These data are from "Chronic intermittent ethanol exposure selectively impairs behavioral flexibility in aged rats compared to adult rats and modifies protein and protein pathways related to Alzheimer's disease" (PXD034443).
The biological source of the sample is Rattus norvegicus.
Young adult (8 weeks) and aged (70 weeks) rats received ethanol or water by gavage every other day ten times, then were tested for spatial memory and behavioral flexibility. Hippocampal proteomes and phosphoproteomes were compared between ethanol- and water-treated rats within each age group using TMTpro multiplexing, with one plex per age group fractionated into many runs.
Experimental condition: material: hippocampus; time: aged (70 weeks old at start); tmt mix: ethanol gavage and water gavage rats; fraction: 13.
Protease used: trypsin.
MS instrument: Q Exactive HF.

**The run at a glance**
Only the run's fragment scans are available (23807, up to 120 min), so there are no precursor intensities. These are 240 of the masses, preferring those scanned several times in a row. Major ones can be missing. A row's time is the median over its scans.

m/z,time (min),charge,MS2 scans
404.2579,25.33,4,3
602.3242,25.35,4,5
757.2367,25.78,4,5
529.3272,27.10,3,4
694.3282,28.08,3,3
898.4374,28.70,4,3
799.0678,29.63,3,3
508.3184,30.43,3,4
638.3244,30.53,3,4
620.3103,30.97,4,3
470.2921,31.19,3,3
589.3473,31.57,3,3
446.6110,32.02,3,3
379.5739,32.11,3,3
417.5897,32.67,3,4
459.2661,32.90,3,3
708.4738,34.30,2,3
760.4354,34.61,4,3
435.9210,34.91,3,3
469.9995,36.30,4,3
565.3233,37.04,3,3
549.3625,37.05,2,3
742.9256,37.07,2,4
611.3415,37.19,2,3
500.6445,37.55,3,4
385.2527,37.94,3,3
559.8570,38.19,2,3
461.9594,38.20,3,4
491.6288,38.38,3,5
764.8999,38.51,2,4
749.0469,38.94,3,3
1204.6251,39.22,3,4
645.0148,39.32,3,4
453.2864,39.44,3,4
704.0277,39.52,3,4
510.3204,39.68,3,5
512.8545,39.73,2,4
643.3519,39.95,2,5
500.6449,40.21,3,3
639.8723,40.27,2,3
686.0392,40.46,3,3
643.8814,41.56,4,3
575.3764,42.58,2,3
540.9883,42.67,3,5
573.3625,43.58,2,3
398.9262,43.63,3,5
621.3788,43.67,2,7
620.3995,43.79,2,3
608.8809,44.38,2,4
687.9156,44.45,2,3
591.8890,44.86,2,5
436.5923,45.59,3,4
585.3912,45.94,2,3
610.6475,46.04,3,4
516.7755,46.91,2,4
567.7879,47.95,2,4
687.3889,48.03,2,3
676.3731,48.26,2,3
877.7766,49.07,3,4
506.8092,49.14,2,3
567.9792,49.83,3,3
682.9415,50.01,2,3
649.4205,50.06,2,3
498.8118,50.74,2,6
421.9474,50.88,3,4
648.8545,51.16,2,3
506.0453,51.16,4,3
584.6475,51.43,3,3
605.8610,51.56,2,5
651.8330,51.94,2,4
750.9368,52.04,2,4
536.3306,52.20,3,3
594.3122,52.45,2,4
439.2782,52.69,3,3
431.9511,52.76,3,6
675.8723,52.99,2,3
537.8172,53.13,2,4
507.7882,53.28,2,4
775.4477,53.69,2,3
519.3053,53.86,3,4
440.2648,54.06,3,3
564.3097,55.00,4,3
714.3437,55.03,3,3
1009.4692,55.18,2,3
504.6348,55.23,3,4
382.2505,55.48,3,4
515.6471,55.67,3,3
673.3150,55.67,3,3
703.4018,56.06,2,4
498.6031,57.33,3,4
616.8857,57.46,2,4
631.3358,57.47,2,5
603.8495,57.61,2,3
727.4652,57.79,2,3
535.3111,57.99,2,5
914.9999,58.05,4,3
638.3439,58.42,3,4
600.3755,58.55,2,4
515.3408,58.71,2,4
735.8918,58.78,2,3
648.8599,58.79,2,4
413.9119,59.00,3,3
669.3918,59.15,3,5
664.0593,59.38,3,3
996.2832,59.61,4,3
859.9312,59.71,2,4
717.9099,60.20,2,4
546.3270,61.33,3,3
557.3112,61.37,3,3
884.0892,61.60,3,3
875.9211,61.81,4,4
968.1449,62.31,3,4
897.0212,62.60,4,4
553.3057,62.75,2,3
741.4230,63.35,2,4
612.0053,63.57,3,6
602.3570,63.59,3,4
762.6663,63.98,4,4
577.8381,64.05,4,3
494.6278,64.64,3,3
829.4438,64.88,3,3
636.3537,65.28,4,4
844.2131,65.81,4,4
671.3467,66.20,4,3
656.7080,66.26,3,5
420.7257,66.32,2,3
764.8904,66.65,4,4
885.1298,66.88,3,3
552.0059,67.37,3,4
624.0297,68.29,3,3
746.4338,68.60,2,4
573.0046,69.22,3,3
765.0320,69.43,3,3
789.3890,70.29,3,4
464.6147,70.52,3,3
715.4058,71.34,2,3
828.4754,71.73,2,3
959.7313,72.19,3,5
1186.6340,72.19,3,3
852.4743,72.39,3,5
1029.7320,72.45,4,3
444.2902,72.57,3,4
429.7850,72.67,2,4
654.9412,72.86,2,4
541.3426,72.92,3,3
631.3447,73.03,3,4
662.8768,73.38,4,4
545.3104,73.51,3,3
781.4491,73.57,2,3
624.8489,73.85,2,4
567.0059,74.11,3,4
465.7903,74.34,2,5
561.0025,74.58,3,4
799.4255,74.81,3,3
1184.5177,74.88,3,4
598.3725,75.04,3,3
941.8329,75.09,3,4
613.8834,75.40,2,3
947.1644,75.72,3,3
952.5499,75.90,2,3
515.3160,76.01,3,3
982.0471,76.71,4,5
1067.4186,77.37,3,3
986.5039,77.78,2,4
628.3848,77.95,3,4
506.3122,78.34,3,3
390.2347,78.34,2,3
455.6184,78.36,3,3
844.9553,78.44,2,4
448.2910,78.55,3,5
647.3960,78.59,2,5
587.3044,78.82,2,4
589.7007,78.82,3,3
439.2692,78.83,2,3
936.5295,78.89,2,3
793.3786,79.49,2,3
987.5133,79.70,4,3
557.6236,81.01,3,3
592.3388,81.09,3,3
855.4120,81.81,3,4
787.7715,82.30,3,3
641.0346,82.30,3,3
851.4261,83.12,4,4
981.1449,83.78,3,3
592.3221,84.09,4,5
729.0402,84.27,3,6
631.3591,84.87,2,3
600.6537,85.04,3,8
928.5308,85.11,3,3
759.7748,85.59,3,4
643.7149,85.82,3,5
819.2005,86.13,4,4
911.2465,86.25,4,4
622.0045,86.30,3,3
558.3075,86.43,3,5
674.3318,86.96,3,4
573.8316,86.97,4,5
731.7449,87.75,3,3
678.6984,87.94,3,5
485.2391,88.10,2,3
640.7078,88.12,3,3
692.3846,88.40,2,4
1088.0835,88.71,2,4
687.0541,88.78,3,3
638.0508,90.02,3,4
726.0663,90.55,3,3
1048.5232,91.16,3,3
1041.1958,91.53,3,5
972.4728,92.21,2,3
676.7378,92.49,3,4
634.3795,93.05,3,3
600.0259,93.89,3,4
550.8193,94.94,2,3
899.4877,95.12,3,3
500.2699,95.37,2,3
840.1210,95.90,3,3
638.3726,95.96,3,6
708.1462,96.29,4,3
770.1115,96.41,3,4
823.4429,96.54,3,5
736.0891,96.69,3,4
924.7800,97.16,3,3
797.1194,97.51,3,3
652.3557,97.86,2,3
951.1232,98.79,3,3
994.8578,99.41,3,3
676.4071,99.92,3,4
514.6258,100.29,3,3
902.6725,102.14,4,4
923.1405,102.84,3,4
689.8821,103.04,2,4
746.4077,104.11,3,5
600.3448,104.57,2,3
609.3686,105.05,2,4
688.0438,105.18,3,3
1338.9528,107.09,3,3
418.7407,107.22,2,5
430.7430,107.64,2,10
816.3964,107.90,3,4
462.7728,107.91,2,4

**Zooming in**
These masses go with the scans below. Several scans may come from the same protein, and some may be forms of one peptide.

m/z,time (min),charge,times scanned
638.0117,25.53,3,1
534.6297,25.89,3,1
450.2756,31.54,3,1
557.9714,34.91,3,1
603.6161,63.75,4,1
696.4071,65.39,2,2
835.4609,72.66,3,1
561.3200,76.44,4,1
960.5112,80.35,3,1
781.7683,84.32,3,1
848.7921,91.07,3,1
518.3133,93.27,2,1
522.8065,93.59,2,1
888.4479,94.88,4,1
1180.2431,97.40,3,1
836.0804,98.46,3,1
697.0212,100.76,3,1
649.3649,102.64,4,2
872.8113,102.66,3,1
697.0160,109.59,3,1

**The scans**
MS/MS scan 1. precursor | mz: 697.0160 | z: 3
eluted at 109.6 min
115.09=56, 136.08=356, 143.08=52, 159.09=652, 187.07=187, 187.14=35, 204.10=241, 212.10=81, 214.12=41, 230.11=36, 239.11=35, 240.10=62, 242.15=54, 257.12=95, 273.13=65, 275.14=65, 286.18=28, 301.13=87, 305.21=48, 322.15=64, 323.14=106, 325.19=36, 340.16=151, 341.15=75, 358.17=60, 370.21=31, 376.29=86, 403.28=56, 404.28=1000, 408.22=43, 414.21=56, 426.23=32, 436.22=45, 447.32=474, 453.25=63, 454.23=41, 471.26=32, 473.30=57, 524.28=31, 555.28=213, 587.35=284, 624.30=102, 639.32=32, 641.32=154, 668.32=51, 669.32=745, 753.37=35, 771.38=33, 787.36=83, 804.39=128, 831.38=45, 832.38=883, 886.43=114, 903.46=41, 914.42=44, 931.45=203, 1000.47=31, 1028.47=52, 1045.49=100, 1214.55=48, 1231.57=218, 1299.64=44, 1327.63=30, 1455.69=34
Ranked matches:
1. (tmtpro)-VC(triox)NYVNWIQQTIAAN (90%)
From: Trypsin (P00761, Sus scrofa), a common contaminant
Peak assignments: AA-CO internal at 115.09 | Imm-Y at 136.08 | AA internal at 143.08 | Imm-W at 159.09 | y2-NH3 at 187.07 | y2 at 204.10 | QT-H2O internal at 212.10 | VN internal at 214.12 | QT internal at 230.11 | IQ internal at 242.15 | y3-H2O at 257.12 | NW-CO internal at 273.13 | y3 at 275.14 | TIA internal at 286.18 | NW internal at 301.13 | cleaved tag at 305.21 | QQT-H2O internal at 340.16 | QQT internal at 358.17 | y4-H2O at 370.21 | a1 at 376.29 | b1 at 404.28 | NWI internal at 414.21 | y5-H2O at 471.26 | b2 at 555.28 | a3 at 641.32 | b3 at 669.32 | a4 at 804.39 | b4 at 832.38 | a5 at 903.46 | b5-NH3 at 914.42 | b5 at 931.45 | b6-NH3 at 1028.47 | b6 at 1045.49 | b7-NH3 at 1214.55 | b7 at 1231.57 | b8-NH3 at 1327.63 | b9-NH3 at 1455.69

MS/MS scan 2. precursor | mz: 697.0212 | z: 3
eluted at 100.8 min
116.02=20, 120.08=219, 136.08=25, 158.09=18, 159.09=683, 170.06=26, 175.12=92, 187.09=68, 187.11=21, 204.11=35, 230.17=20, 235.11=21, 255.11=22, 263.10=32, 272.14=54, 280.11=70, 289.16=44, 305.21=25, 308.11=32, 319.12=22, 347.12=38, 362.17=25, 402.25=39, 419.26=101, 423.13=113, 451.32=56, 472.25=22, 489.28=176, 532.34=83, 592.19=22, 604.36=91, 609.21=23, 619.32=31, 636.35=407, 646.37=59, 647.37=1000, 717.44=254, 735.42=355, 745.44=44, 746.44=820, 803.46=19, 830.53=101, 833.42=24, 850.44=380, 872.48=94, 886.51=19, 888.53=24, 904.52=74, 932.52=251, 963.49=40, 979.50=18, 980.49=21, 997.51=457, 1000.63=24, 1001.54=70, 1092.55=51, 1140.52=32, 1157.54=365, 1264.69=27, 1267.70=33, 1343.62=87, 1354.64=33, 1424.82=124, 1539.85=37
Ranked matches:
1. (tmtpro)-NLDVWC(cam)FDVFSLNR (99%)
From: Dual specificity calcium/calmodulin-dependent 3',5'-cyclic nucleotide phosphodiesterase 1B (Pde1b, Q01066)
Peak assignments: Imm-F at 120.08 | y1-NH3 at 158.09 | Imm-W at 159.09 | y1 at 175.12 | FS internal at 235.11 | FD internal at 263.10 | y2-NH3 at 272.14 | C(cam)F-CO internal at 280.11 | y2 at 289.16 | cleaved tag at 305.21 | C(cam)F internal at 308.11 | WC(cam)-CO internal at 319.12 | WC(cam) internal at 347.12 | FDV internal at 362.17 | y3 at 402.25 | b1 at 419.26 | C(cam)FD internal at 423.13 | y4-NH3 at 472.25 | y4 at 489.28 | b2 at 532.34 | WC(cam)FD internal at 609.21 | y5-NH3 at 619.32 | y5 at 636.35 | b3 at 647.37 | y6 at 735.42 | b4 at 746.44 | y7-NH3 at 833.42 | y7 at 850.44 | a5 at 904.52 | b5 at 932.52 | y8-H2O at 979.50 | y8-NH3 at 980.49 | y8 at 997.51 | b6 at 1092.55 | y9-NH3 at 1140.52 | y9 at 1157.54 | y10 at 1343.62 | b8 at 1354.64

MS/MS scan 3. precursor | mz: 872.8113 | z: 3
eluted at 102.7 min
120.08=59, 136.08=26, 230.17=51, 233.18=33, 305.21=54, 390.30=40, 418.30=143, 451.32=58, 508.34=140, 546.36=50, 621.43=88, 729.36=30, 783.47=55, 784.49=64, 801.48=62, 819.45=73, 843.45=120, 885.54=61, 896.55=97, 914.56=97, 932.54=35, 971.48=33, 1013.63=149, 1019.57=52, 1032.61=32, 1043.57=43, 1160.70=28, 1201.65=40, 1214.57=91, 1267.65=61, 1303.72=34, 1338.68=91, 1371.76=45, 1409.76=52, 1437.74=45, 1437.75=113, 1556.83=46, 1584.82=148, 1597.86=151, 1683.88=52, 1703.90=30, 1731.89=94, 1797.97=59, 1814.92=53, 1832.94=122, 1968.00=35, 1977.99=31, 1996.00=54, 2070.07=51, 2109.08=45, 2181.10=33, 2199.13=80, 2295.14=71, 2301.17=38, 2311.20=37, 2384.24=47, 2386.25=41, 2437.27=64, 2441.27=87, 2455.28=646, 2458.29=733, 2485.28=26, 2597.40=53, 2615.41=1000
Ranked matches:
1. (tmtpro)-LQSGELSPEAVFFTYLGK(tmtpro), carrying a sodium ion in place of a proton (+21.982 Da) at an undetermined site (90%)
From: Fatty-acid amide hydrolase 1 (Faah, P97612)
Peak assignments: Imm-F at 120.08 | Imm-Y at 136.08 | cleaved tag at 305.21 | a1 at 390.30 | b1 at 418.30 | y1 at 451.32 | y2 at 508.34 | b2 at 546.36 | y3 at 621.43 | y4 at 784.49 | b5 at 819.45 | y5 at 885.54 | b6 at 932.54 | b7 at 1019.57 | y6 at 1032.61 | b9 at 1267.65 | b10 at 1338.68 | a11 at 1409.76 | b11 at 1437.75 | a12 at 1556.83 | b12 at 1584.82 | y11 at 1597.86 | a13 at 1703.90 | b13 at 1731.89 | y13 at 1797.97 | b14-H2O at 1814.92 | b14 at 1832.94 | a15 at 1968.00 | b15-H2O at 1977.99 | b15 at 1996.00 | b16 at 2109.08 | y17-H2O at 2181.10 | y17 at 2199.13

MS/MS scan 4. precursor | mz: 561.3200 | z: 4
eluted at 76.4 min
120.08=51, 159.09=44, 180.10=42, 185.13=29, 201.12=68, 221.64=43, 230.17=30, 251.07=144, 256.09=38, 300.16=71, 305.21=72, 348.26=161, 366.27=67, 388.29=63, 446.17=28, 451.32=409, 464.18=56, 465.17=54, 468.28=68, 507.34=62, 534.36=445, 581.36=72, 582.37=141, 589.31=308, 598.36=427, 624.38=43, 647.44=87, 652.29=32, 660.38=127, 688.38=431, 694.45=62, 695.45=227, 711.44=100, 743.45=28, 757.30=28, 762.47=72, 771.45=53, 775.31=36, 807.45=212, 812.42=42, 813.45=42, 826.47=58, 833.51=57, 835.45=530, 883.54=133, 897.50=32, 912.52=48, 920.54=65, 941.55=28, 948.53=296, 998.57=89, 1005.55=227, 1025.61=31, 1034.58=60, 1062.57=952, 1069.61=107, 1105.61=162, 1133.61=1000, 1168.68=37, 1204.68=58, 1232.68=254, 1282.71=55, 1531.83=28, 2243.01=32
Ranked matches:
1. (tmtpro)-HM(ox)VFLGGAVLADIM(ox)K(tmtpro) (99%)
From: Actin-related protein 2 (Actr2, Q5M7U6)
Peak assignments: Imm-F at 120.08 | LA internal at 185.13 | b1 2+ at 221.64 | LAD internal at 300.16 | cleaved tag at 305.21 | y1 at 451.32 | y2-CH4SO at 534.36 | b2 at 589.31 | y2 at 598.36 | b3-CH4SO at 624.38 | y3-CH4SO at 647.44 | a3 at 660.38 | b3 at 688.38 | y3 at 711.44 | y4-CH4SO at 762.47 | b4-CH4SO at 771.45 | a4 at 807.45 | y4 at 826.47 | y5-CH4SO at 833.51 | b4 at 835.45 | y5 at 897.50 | a5 at 920.54 | b6-CH4SO at 941.55 | b5 at 948.53 | b7-CH4SO at 998.57 | b6 at 1005.55 | a7 at 1034.58 | b7 at 1062.57 | b8-CH4SO at 1069.61 | a8 at 1105.61 | b8 at 1133.61 | b9-CH4SO at 1168.68 | a9 at 1204.68 | b9 at 1232.68 | b12 at 1531.83

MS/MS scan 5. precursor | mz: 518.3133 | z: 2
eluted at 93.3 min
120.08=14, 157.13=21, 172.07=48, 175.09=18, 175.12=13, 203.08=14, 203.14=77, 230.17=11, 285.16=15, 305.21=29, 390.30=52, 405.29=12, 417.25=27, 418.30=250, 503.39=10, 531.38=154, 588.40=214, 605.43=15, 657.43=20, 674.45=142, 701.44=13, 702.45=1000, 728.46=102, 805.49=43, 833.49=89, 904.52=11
Ranked matches:
1. (tmtpro)-LIGNMAL (80%)
2. (tmtpro)-IIGNMAL (10%)
3. (tmtpro)-LLGNMAI (10%)
From: Actin-related protein 2/3 complex subunit 3 (Arpc3_predicted, A6J198)
Peak assignments under the best match: GN internal at 172.07 | MA-CO internal at 175.09 | MA internal at 203.08 | y2 at 203.14 | IGN internal at 285.16 | cleaved tag at 305.21 | a1 at 390.30 | b1 at 418.30 | a2 at 503.39 | b2 at 531.38 | b3 at 588.40 | a4 at 674.45 | b4 at 702.45 | a5 at 805.49 | b5 at 833.49 | b6 at 904.52

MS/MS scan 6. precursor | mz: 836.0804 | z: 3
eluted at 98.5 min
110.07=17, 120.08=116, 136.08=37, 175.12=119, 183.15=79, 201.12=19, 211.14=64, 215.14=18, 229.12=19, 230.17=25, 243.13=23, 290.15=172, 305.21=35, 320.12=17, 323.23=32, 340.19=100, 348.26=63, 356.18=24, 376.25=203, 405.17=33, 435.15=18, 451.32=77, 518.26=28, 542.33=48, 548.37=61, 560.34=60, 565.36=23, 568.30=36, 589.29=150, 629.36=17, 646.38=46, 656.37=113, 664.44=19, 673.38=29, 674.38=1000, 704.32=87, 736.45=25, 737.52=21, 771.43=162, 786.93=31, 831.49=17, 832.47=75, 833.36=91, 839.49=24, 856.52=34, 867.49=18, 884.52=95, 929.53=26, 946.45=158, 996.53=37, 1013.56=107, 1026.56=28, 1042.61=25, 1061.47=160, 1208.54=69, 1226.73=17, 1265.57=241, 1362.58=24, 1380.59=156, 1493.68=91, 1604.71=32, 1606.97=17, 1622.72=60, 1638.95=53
Ranked matches:
1. (tmtpro)-APSNPLELDGFDLEDALDDR (99%)
From: CD99 antigen-like protein 2 (Cd99l2, Q8R1R5)
Peak assignments: Imm-F at 120.08 | y1 at 175.12 | PL-CO internal at 183.15 | LD-CO internal at 201.12 | PL internal at 211.14 | LE-CO internal at 215.14 | LD internal at 229.12 | LE internal at 243.13 | y2 at 290.15 | cleaved tag at 305.21 | DGF internal at 320.12 | PLE internal at 340.19 | a1 at 348.26 | b1 at 376.25 | y3 at 405.17 | DGFD internal at 435.15 | y4 at 518.26 | b3-H2O at 542.33 | b3 at 560.34 | PLELD internal at 568.30 | y5 at 589.29 | a4 at 646.38 | b4-H2O at 656.37 | b4 at 674.38 | y6 at 704.32 | b5 at 771.43 | y7 at 833.36 | a6 at 856.52 | b6-NH3 at 867.49 | b6 at 884.52 | y8 at 946.45 | b7-NH3 at 996.53 | b7 at 1013.56 | y9 at 1061.47 | y10 at 1208.54 | y11 at 1265.57 | y12-H2O at 1362.58 | y12 at 1380.59 | y13 at 1493.68 | y14-H2O at 1604.71 | y14 at 1622.72

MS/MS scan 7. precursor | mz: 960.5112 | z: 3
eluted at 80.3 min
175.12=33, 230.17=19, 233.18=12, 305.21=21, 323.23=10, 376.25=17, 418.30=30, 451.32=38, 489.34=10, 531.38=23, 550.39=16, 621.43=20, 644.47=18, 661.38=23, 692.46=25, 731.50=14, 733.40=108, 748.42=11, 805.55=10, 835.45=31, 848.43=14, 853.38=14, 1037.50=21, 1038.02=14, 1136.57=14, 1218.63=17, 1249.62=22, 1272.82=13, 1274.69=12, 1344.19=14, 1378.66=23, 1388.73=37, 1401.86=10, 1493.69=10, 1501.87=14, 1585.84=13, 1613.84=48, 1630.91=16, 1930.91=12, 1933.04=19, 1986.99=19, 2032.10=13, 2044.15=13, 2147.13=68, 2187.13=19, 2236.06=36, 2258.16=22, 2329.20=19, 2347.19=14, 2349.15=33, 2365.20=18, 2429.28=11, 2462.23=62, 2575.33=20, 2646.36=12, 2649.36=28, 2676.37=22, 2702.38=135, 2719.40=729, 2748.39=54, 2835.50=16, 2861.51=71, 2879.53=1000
Ranked matches:
1. (tmtpro)-LLISLSQGNRDESTNVDMSLVQR (99%)
From: Annexin (Anxa11, F7FLB7)
Peak assignments: y1 at 175.12 | cleaved tag at 305.21 | b1 at 418.30 | b2 at 531.38 | b3 at 644.47 | b4 at 731.50 | y6 at 733.40 | y7 at 848.43 | y11 at 1249.62 | y12 at 1378.66 | y13 at 1493.69 | b11 at 1501.87 | b12 at 1630.91 | y17-H2O at 1930.91 | b15 at 1933.04 | b16 at 2032.10 | b17 at 2147.13 | y20 at 2236.06 | b19-H2O at 2347.19 | y21 at 2349.15 | b19 at 2365.20 | y22 at 2462.23 | precursor at 2879.53

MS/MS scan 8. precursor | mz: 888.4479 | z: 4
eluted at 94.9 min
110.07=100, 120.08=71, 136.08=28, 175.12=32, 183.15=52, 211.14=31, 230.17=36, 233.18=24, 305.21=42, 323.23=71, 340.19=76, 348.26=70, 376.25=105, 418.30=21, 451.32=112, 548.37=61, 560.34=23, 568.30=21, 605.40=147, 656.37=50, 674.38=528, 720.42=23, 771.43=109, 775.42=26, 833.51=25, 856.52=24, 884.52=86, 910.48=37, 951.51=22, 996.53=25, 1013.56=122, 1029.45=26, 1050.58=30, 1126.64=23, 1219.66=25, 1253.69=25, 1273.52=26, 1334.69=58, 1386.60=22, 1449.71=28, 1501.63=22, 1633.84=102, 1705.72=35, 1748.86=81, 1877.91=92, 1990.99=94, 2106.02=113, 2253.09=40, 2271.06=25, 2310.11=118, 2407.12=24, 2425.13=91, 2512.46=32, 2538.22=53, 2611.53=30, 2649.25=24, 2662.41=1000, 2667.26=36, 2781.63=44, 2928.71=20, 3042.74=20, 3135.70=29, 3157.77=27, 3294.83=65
Relative to scan 6, this peptide measures about 1044.54 Da heavier. Recurring here: that scan's b1, b3, b4, b5, b6 and b7. Moved by the same mass: scan 6's y1 to 1219.66 (y8 here), y2 to 1334.69 (y9 here), y3 to 1449.71 (y10 here), y5 to 1633.84 (y12 here), y6 to 1748.86 (y13 here).
Ranked matches:
1. (tmtpro)-APSNPLELDGFDLEDALDDRN(deam)DLDGPK(tmtpro) (95%)
From: CD99 antigen-like protein 2 (Cd99l2, Q8R1R5)
Peak assignments: Imm-F at 120.08 | PL-CO internal at 183.15 | PL internal at 211.14 | cleaved tag at 305.21 | PLE internal at 340.19 | a1 at 348.26 | b1 at 376.25 | y1 at 451.32 | y2 at 548.37 | b3 at 560.34 | PLELD internal at 568.30 | y3 at 605.40 | b4-H2O at 656.37 | b4 at 674.38 | y4 at 720.42 | b5 at 771.43 | y5 at 833.51 | a6 at 856.52 | b6 at 884.52 | b7-NH3 at 996.53 | b7 at 1013.56 | b8 at 1126.64 | y8 at 1219.66 | y9 at 1334.69 | y10 at 1449.71 | y12 at 1633.84 | y13 at 1748.86 | y14 at 1877.91 | y15 at 1990.99 | y16 at 2106.02 | y17 at 2253.09 | y18 at 2310.11 | y19-H2O at 2407.12 | y19 at 2425.13 | y20 at 2538.22 | y21-H2O at 2649.25 | y21 at 2667.26

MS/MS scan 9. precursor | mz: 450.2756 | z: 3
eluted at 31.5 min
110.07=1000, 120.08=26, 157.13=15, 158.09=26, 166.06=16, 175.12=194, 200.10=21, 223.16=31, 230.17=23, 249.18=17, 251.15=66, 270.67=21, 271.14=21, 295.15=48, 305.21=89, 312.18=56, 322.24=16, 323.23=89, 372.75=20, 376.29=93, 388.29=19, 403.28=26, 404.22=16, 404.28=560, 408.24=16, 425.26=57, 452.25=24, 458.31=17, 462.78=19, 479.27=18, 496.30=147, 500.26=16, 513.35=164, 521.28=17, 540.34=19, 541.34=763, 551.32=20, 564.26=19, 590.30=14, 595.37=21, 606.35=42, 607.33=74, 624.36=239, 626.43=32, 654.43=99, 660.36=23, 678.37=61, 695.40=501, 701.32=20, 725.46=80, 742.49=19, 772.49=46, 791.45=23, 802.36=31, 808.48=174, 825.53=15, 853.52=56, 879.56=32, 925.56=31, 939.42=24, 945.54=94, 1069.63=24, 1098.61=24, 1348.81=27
Ranked matches:
1. (tmtpro)-VHLAQALHR (99%)
From: Exportin-2 (Cse1l, A0ABK0L107)
Peak assignments: Imm-H at 110.07 | y1-NH3 at 158.09 | y1 at 175.12 | AQ internal at 200.10 | AQA internal at 271.14 | y2-NH3 at 295.15 | cleaved tag at 305.21 | y2 at 312.18 | a1 at 376.29 | b1 at 404.28 | y3-NH3 at 408.24 | y3 at 425.26 | b6 2+ at 462.78 | y4-NH3 at 479.27 | y4 at 496.30 | a2 at 513.35 | b2 at 541.34 | y5-NH3 at 607.33 | y5 at 624.36 | a3 at 626.43 | b3 at 654.43 | y6-NH3 at 678.37 | y6 at 695.40 | b4 at 725.46 | y7-NH3 at 791.45 | y7 at 808.48 | a5 at 825.53 | b5 at 853.52 | y8 at 945.54 | precursor at 1348.81

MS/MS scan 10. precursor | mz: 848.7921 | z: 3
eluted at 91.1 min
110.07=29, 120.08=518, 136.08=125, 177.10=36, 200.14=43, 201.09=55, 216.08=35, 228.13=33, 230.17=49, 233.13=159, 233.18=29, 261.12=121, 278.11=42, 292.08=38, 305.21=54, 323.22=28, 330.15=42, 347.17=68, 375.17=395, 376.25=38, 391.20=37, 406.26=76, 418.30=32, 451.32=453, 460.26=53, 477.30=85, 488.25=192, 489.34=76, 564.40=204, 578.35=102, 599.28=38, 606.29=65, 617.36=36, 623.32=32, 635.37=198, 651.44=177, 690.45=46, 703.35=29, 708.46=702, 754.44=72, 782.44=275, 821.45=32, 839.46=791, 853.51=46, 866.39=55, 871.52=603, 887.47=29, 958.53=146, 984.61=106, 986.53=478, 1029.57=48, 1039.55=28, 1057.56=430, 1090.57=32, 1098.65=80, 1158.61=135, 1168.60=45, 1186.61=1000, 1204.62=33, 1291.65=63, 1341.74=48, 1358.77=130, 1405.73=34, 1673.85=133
Ranked matches:
1. (tmtpro)-TATGFGFAEPYNLYGSLK(tmtpro) (99%)
From: Phosphatidylinositol 3-kinase regulatory subunit beta (Pik3r2, Q63788)
Peak assignments: Imm-F at 120.08 | Imm-Y at 136.08 | NL-CO internal at 200.14 | AE internal at 201.09 | NL internal at 228.13 | PY-CO internal at 233.13 | PY internal at 261.12 | YN internal at 278.11 | cleaved tag at 305.21 | PYN internal at 375.17 | YNL internal at 391.20 | b1 at 406.26 | y1 at 451.32 | b2 at 477.30 | PYNL internal at 488.25 | y2 at 564.40 | b3 at 578.35 | b4-H2O at 617.36 | b4 at 635.37 | y3 at 651.44 | y4-H2O at 690.45 | y4 at 708.46 | a5 at 754.44 | b5 at 782.44 | b6-H2O at 821.45 | b6 at 839.46 | y5-H2O at 853.51 | y5 at 871.52 | a7 at 958.53 | y6 at 984.61 | b7 at 986.53 | a8 at 1029.57 | b8-H2O at 1039.55 | b8 at 1057.56 | y7 at 1098.65 | a9 at 1158.61 | b9-H2O at 1168.60 | b9 at 1186.61 | y9-NH3 at 1341.74 | y9 at 1358.77 | b13 at 1673.85

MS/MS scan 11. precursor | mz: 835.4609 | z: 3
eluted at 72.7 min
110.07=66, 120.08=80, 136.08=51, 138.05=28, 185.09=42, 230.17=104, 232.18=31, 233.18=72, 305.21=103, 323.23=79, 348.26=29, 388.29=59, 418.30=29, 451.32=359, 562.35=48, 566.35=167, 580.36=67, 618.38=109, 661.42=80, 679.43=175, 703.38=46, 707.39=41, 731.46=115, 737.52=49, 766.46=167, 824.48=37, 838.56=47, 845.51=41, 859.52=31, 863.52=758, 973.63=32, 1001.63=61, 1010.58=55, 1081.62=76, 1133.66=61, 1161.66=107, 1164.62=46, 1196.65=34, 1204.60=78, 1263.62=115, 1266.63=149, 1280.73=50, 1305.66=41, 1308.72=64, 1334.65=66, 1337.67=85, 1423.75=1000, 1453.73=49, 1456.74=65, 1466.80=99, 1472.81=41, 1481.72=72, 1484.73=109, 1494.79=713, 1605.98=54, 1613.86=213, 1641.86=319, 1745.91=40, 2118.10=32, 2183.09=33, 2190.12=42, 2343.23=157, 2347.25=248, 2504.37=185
Ranked matches:
1. (tmtpro)-K(tmtpro)TYC(cam)FDAFPSIDK(tmtpro) (99%)
From: Alpha/beta hydrolase domain-containing protein 17C (Abhd17c, B5DFK7)
Peak assignments: Imm-F at 120.08 | Imm-Y at 136.08 | PS internal at 185.09 | cleaved tag at 305.21 | y1 at 451.32 | y2 at 566.35 | y3-H2O at 661.42 | y3 at 679.43 | b6-H2O 2+ at 703.38 | b1 at 737.52 | y4 at 766.46 | b2 at 838.56 | y5-H2O at 845.51 | y5 at 863.52 | a3 at 973.63 | b3 at 1001.63 | y6 at 1010.58 | y7 at 1081.62 | a4 at 1133.66 | b4 at 1161.66 | y8 at 1196.65 | a5 at 1280.73 | b5 at 1308.72 | b6 at 1423.75 | a7 at 1466.80 | b7 at 1494.79 | a8 at 1613.86 | b8 at 1641.86 | precursor at 2504.37

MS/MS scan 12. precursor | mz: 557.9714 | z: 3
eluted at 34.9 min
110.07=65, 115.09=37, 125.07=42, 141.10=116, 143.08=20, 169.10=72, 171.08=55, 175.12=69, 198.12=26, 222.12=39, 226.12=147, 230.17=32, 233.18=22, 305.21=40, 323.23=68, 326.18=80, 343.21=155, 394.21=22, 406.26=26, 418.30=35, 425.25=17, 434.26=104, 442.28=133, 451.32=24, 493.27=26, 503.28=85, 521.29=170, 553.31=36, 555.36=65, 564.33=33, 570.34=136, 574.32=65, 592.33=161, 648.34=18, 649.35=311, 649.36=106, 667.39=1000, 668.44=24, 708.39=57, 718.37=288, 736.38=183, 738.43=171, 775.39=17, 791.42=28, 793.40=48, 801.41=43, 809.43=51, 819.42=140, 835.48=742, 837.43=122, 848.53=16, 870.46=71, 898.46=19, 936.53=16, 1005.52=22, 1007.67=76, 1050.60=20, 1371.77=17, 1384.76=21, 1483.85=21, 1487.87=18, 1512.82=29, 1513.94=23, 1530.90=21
Ranked matches:
1. (tmtpro)-ESAGSTPAPQVPAR (99%)
From: Neuronal tyrosine-phosphorylated phosphoinositide-3-kinase adaptor 1 (Nyap1, D3ZDP7)
Peak assignments: PA-CO internal at 141.10 | PA internal at 169.10 | y1 at 175.12 | PQ-CO internal at 198.12 | PQ internal at 226.12 | cleaved tag at 305.21 | y3-NH3 at 326.18 | y3 at 343.21 | PAPQ internal at 394.21 | a1 at 406.26 | y4-NH3 at 425.25 | b1 at 434.26 | y4 at 442.28 | PAPQV internal at 493.27 | b2-H2O at 503.28 | b2 at 521.29 | y5-NH3 at 553.31 | a3 at 564.33 | y5 at 570.34 | b3-H2O at 574.32 | b3 at 592.33 | b4 at 649.35 | y6 at 667.39 | a5 at 708.39 | b5-H2O at 718.37 | b5 at 736.38 | y7 at 738.43 | a6 at 809.43 | b6-H2O at 819.42 | y8 at 835.48 | b6 at 837.43 | y9 at 936.53 | b8 at 1005.52

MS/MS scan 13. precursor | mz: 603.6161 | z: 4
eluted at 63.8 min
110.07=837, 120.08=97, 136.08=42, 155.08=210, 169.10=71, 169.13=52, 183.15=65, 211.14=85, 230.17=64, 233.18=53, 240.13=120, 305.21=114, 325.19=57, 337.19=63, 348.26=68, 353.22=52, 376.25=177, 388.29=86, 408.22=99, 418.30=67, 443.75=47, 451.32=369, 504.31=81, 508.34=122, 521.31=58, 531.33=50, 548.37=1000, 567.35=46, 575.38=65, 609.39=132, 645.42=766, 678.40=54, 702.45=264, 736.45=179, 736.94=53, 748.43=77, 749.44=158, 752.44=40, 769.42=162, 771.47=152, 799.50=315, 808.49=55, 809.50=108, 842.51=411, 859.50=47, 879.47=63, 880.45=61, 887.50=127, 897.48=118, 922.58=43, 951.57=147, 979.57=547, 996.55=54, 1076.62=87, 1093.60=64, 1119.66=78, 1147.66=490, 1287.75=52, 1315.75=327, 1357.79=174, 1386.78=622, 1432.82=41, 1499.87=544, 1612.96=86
Ranked matches:
1. (tmtpro)-AAGVPAAHPAPAALLPGPPK(tmtpro) (99%)
From: Neuronal tyrosine-phosphorylated phosphoinositide-3-kinase adaptor 1 (Nyap1, D3ZDP7)
Peak assignments: Imm-H at 110.07 | PG internal at 155.08 | PA internal at 169.10 | LP-CO internal at 183.15 | LP internal at 211.14 | PAA internal at 240.13 | cleaved tag at 305.21 | AGVP internal at 325.19 | PAPA internal at 337.19 | a1 at 348.26 | PAAL internal at 353.22 | b1 at 376.25 | PAPAA internal at 408.22 | y1 at 451.32 | b3 at 504.31 | PAPAAL internal at 521.31 | y2 at 548.37 | y3 at 645.42 | y4 at 702.45 | b6 at 771.47 | y5 at 799.50 | b7 at 842.51 | a8 at 951.57 | b8 at 979.57 | b9 at 1076.62 | a10 at 1119.66 | b10 at 1147.66 | a12 at 1287.75 | b12 at 1315.75 | b13 at 1386.78 | b14 at 1499.87 | b15 at 1612.96

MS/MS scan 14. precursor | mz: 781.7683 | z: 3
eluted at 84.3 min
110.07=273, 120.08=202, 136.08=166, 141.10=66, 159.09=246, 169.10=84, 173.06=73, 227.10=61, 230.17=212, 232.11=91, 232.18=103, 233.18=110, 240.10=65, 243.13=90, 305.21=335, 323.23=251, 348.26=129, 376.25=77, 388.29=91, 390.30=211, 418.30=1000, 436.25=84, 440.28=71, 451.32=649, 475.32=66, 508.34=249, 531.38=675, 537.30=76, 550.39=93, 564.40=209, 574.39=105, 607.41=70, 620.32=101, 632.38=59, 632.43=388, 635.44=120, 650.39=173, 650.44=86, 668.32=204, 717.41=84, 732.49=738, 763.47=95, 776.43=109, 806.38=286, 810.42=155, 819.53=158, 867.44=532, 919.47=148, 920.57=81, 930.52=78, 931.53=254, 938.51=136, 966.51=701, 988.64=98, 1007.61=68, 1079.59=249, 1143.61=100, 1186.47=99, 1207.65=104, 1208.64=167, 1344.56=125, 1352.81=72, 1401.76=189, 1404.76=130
Ranked matches:
1. (tmtpro)-MTIC(cam)GVLEQSTSPALK(tmtpro) (99%)
From: Exopolyphosphatase PRUNE1 (Prune1, Q6AYG3)
Peak assignments: cleaved tag at 305.21 | b1 at 436.25 | y1 at 451.32 | b2 at 537.30 | y2 at 564.40 | y3 at 635.44 | b3 at 650.39 | y4 at 732.49 | b4 at 810.42 | y5 at 819.53 | b5 at 867.44 | y6 at 920.57 | a6 at 938.51 | b6 at 966.51 | y7 at 1007.61 | b7 at 1079.59 | b8 at 1208.64

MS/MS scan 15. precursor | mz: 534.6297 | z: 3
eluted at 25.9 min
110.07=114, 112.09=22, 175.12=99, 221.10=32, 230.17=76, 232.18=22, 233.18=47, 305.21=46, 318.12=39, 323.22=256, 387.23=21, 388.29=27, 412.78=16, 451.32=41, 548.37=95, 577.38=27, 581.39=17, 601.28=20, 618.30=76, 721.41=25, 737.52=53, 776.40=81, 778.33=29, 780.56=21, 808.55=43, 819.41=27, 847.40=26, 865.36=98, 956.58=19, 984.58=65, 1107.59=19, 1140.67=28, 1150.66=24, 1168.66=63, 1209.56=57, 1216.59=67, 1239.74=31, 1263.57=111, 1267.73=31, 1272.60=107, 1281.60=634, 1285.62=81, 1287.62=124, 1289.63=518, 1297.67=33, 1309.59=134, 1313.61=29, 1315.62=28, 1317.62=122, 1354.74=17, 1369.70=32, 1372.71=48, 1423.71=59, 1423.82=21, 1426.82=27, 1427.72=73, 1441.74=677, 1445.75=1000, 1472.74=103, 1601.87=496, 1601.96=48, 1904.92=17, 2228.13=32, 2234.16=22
Ranked matches:
1. (tmtpro)-K(tmtpro)SC(cam)PSVC(cam)R (90%)
From: Leucine-rich repeat transmembrane protein FLRT3 (Flrt3, B1H234)
Peak assignments: Imm-R-NH3 at 112.09 | y1 at 175.12 | cleaved tag at 305.21 | y2-NH3 at 318.12 | b2 2+ at 412.78 | y5-NH3 at 601.28 | y5 at 618.30 | b1 at 737.52 | y6 at 778.33 | y7 at 865.36 | a3 at 956.58 | b3 at 984.58 | a5 at 1140.67 | b5-H2O at 1150.66 | b5 at 1168.66 | a6 at 1239.74 | b6 at 1267.73 | precursor at 1601.87

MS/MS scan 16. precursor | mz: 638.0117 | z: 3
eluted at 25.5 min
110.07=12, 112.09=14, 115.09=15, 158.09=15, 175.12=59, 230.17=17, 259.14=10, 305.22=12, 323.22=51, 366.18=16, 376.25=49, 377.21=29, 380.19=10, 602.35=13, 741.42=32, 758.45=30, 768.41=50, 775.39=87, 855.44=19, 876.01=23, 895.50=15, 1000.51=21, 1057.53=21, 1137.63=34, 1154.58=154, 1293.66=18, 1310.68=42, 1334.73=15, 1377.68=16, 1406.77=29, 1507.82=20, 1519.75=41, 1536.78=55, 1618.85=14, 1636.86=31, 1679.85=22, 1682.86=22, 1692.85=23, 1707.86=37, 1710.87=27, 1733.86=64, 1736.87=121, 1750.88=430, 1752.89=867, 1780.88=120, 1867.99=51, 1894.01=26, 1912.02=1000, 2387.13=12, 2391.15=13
Ranked matches:
1. (tmtpro)-APERPGPQPTAETTR (99%)
From: Beta-arrestin-1 (Arrb1, P29066)
Peak assignments: Imm-R-NH3 at 112.09 | y1-NH3 at 158.09 | y1 at 175.12 | y2-NH3 at 259.14 | cleaved tag at 305.22 | b1 at 376.25 | y3 at 377.21 | PGPQ internal at 380.19 | b3 at 602.35 | b4-NH3 at 741.42 | b4 at 758.45 | b12 2+ at 768.41 | y7 at 775.39 | b6-NH3 at 895.50 | y9 at 1000.51 | y10 at 1057.53 | b8 at 1137.63 | y11 at 1154.58 | y12-NH3 at 1293.66 | y12 at 1310.68 | b11 at 1406.77 | y14-NH3 at 1519.75 | y14 at 1536.78 | b13-H2O at 1618.85 | b13 at 1636.86 | precursor at 1912.02

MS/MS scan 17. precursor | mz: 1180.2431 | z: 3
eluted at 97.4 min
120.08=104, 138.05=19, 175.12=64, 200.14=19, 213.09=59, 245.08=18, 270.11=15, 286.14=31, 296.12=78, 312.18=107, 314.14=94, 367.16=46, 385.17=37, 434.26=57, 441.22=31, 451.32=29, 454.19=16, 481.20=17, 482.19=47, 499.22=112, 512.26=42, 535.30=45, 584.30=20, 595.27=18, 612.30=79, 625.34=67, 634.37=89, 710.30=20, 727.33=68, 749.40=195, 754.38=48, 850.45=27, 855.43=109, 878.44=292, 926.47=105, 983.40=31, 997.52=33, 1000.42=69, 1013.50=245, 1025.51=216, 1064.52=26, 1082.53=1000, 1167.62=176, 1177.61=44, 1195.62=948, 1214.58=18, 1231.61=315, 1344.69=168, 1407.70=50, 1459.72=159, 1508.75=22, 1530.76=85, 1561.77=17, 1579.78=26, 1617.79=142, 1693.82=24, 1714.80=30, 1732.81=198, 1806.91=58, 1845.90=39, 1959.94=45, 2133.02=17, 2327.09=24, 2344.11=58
Ranked matches:
1. (tmtpro)-ETVDEFGLPDTANIDSADLFASATELAEHR (99%)
From: Mitoguardin 1 (Miga1, A0A0G2K2T2)
Peak assignments: Imm-F at 120.08 | y1 at 175.12 | PD internal at 213.09 | DE internal at 245.08 | PDT-H2O internal at 296.12 | y2 at 312.18 | PDT internal at 314.14 | PDTA internal at 385.17 | b1 at 434.26 | y3 at 441.22 | PDTAN internal at 499.22 | y4 at 512.26 | b2 at 535.30 | PDTANI internal at 612.30 | y5 at 625.34 | b3 at 634.37 | b4 at 749.40 | y6 at 754.38 | a5 at 850.45 | y7 at 855.43 | b5 at 878.44 | y8 at 926.47 | a6 at 997.52 | y9 at 1013.50 | b6 at 1025.51 | b7-H2O at 1064.52 | b7 at 1082.53 | a8 at 1167.62 | b8-H2O at 1177.61 | b8 at 1195.62 | y11-NH3 at 1214.58 | y11 at 1231.61 | y12 at 1344.69 | b10 at 1407.70 | y13 at 1459.72 | b11 at 1508.75 | y14 at 1530.76 | b12-H2O at 1561.77 | b12 at 1579.78 | y15 at 1617.79 | b13 at 1693.82 | y16-H2O at 1714.80 | y16 at 1732.81 | b14 at 1806.91 | y17 at 1845.90 | y18 at 1959.94 | y22-NH3 at 2327.09 | y22 at 2344.11

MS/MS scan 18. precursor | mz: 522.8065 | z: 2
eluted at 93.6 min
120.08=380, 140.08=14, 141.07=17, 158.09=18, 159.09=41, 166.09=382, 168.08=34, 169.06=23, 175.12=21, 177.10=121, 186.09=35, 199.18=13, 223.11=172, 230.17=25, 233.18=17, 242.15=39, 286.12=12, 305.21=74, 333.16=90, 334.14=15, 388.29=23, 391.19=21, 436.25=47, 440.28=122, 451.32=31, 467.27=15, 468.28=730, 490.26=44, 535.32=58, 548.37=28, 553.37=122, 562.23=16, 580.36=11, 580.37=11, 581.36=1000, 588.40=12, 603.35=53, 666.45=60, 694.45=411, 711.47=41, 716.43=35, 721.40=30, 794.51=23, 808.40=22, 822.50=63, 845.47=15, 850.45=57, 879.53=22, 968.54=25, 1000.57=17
Ranked matches: no peptide assigned

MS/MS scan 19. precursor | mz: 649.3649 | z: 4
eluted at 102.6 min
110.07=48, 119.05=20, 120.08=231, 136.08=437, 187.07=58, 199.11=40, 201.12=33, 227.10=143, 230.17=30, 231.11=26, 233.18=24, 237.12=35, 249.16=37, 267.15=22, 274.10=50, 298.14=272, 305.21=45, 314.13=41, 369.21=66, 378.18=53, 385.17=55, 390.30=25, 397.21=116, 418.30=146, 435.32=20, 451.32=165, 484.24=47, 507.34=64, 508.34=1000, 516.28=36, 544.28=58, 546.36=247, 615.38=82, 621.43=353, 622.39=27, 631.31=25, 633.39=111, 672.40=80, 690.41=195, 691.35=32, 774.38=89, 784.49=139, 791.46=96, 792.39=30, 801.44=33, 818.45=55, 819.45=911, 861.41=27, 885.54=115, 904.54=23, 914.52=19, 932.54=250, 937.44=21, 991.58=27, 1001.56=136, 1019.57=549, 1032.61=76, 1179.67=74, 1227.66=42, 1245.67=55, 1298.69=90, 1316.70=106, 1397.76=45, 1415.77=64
Compared with scan 3, the neutral mass is about 21.98 Da lighter. The peaks in common include that scan's b6, b7, y1, y2, y3, y4, y5 and y6. Shifted by that mass: scan 3's b9 to 1245.67, b10 to 1316.70, b11 to 1415.77.
Ranked matches:
1. (tmtpro)-LQSGELSPEAVFFTYLGK(tmtpro) (99%)
From: Fatty-acid amide hydrolase 1 (Faah, P97612)
Peak assignments: Imm-F at 120.08 | Imm-Y at 136.08 | GE internal at 187.07 | PE-CO internal at 199.11 | LS internal at 201.12 | PE internal at 227.10 | SGE internal at 274.10 | PEA internal at 298.14 | cleaved tag at 305.21 | SPE internal at 314.13 | SPEA internal at 385.17 | a1 at 390.30 | PEAV internal at 397.21 | b1 at 418.30 | y1 at 451.32 | y2 at 508.34 | PEAVF internal at 544.28 | b2 at 546.36 | b3-H2O at 615.38 | y3 at 621.43 | b3 at 633.39 | b4-H2O at 672.40 | b4 at 690.41 | PEAVFF internal at 691.35 | y4 at 784.49 | a5 at 791.46 | b5-H2O at 801.44 | b5 at 819.45 | y5 at 885.54 | a6 at 904.54 | b6-H2O at 914.52 | b6 at 932.54 | a7 at 991.58 | b7-H2O at 1001.56 | b7 at 1019.57 | y6 at 1032.61 | y7 at 1179.67 | b9-H2O at 1227.66 | b9 at 1245.67 | b10-H2O at 1298.69 | b10 at 1316.70 | b11-H2O at 1397.76 | b11 at 1415.77

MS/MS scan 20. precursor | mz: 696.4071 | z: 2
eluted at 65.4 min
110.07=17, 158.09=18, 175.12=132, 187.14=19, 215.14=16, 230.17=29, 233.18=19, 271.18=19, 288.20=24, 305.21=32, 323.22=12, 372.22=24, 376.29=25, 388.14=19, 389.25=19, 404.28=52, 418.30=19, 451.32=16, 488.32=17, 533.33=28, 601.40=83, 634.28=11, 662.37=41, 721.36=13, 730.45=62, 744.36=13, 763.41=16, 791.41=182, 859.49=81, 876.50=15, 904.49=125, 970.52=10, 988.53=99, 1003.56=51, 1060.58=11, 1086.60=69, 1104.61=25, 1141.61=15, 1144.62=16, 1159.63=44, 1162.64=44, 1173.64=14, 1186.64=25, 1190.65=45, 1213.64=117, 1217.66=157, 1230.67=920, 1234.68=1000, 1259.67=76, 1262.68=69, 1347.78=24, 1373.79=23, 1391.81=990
Ranked matches:
1. (tmtpro)-VEEEIVTLR (99%)
From: Tumor protein D54 (Tpd52l2, Q6PCT3)
Peak assignments: y1-NH3 at 158.09 | y1 at 175.12 | y2-NH3 at 271.18 | y2 at 288.20 | cleaved tag at 305.21 | y3-NH3 at 372.22 | a1 at 376.29 | EEE internal at 388.14 | y3 at 389.25 | b1 at 404.28 | y4 at 488.32 | b2 at 533.33 | y5 at 601.40 | b3 at 662.37 | y6 at 730.45 | a4 at 763.41 | b4 at 791.41 | y7 at 859.49 | a5 at 876.50 | b5 at 904.49 | y8-H2O at 970.52 | y8 at 988.53 | b6 at 1003.56 | b7-H2O at 1086.60 | b7 at 1104.61 | precursor at 1391.81

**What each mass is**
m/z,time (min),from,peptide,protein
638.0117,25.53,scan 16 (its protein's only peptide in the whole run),(tmtpro)-APERPGPQPTAETTR,Arrb1 (rests on one peptide)
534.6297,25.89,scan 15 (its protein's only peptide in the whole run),(tmtpro)-K(tmtpro)SC(cam)PSVC(cam)R,Flrt3 (rests on one peptide)
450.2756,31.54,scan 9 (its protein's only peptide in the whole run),(tmtpro)-VHLAQALHR,Cse1l (rests on one peptide)
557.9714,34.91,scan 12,(tmtpro)-ESAGSTPAPQVPAR,Nyap1
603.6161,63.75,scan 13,(tmtpro)-AAGVPAAHPAPAALLPGPPK(tmtpro),Nyap1
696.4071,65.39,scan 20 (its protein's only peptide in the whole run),(tmtpro)-VEEEIVTLR,Tpd52l2 (rests on one peptide)
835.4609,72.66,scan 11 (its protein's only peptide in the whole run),(tmtpro)-K(tmtpro)TYC(cam)FDAFPSIDK(tmtpro),Abhd17c (rests on one peptide)
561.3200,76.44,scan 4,(tmtpro)-HM(ox)VFLGGAVLADIM(ox)K(tmtpro),Actr2
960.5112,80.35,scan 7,(tmtpro)-LLISLSQGNRDESTNVDMSLVQR,Anxa11
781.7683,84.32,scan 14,(tmtpro)-MTIC(cam)GVLEQSTSPALK(tmtpro),Prune1
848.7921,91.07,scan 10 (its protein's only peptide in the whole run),(tmtpro)-TATGFGFAEPYNLYGSLK(tmtpro),Pik3r2 (rests on one peptide)
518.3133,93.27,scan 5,(tmtpro)-LIGNMAL (I or L uncertain),Actin-related protein 2/3 complex subunit 3 (A6J198)
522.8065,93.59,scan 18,no label,-
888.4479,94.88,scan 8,(tmtpro)-APSNPLELDGFDLEDALDDRN(deam)DLDGPK(tmtpro),Cd99l2
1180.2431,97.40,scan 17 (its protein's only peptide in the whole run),(tmtpro)-ETVDEFGLPDTANIDSADLFASATELAEHR,Miga1 (rests on one peptide)
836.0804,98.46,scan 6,(tmtpro)-APSNPLELDGFDLEDALDDR,Cd99l2
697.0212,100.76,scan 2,(tmtpro)-NLDVWC(cam)FDVFSLNR,Pde1b
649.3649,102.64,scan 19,(tmtpro)-LQSGELSPEAVFFTYLGK(tmtpro),Faah
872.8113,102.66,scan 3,(tmtpro)-LQSGELSPEAVFFTYLGK(tmtpro) with a sodium ion in place of a proton (+21.982 Da); the site is not settled,Faah
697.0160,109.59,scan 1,(tmtpro)-VC(triox)NYVNWIQQTIAAN,"Trypsin (P00761) of Sus scrofa, a contaminant"

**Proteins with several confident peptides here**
- Scans 6 and 8: 2 peptides of CD99 antigen-like protein 2 (Cd99l2, Q8R1R5). These scans cover residues 83-109 of its 246 residues.
- Scans 12 and 13: 2 peptides of Neuronal tyrosine-phosphorylated phosphoinositide-3-kinase adaptor 1 (Nyap1, D3ZDP7). These scans cover residues 366-379 and 436-455 of its 836 residues.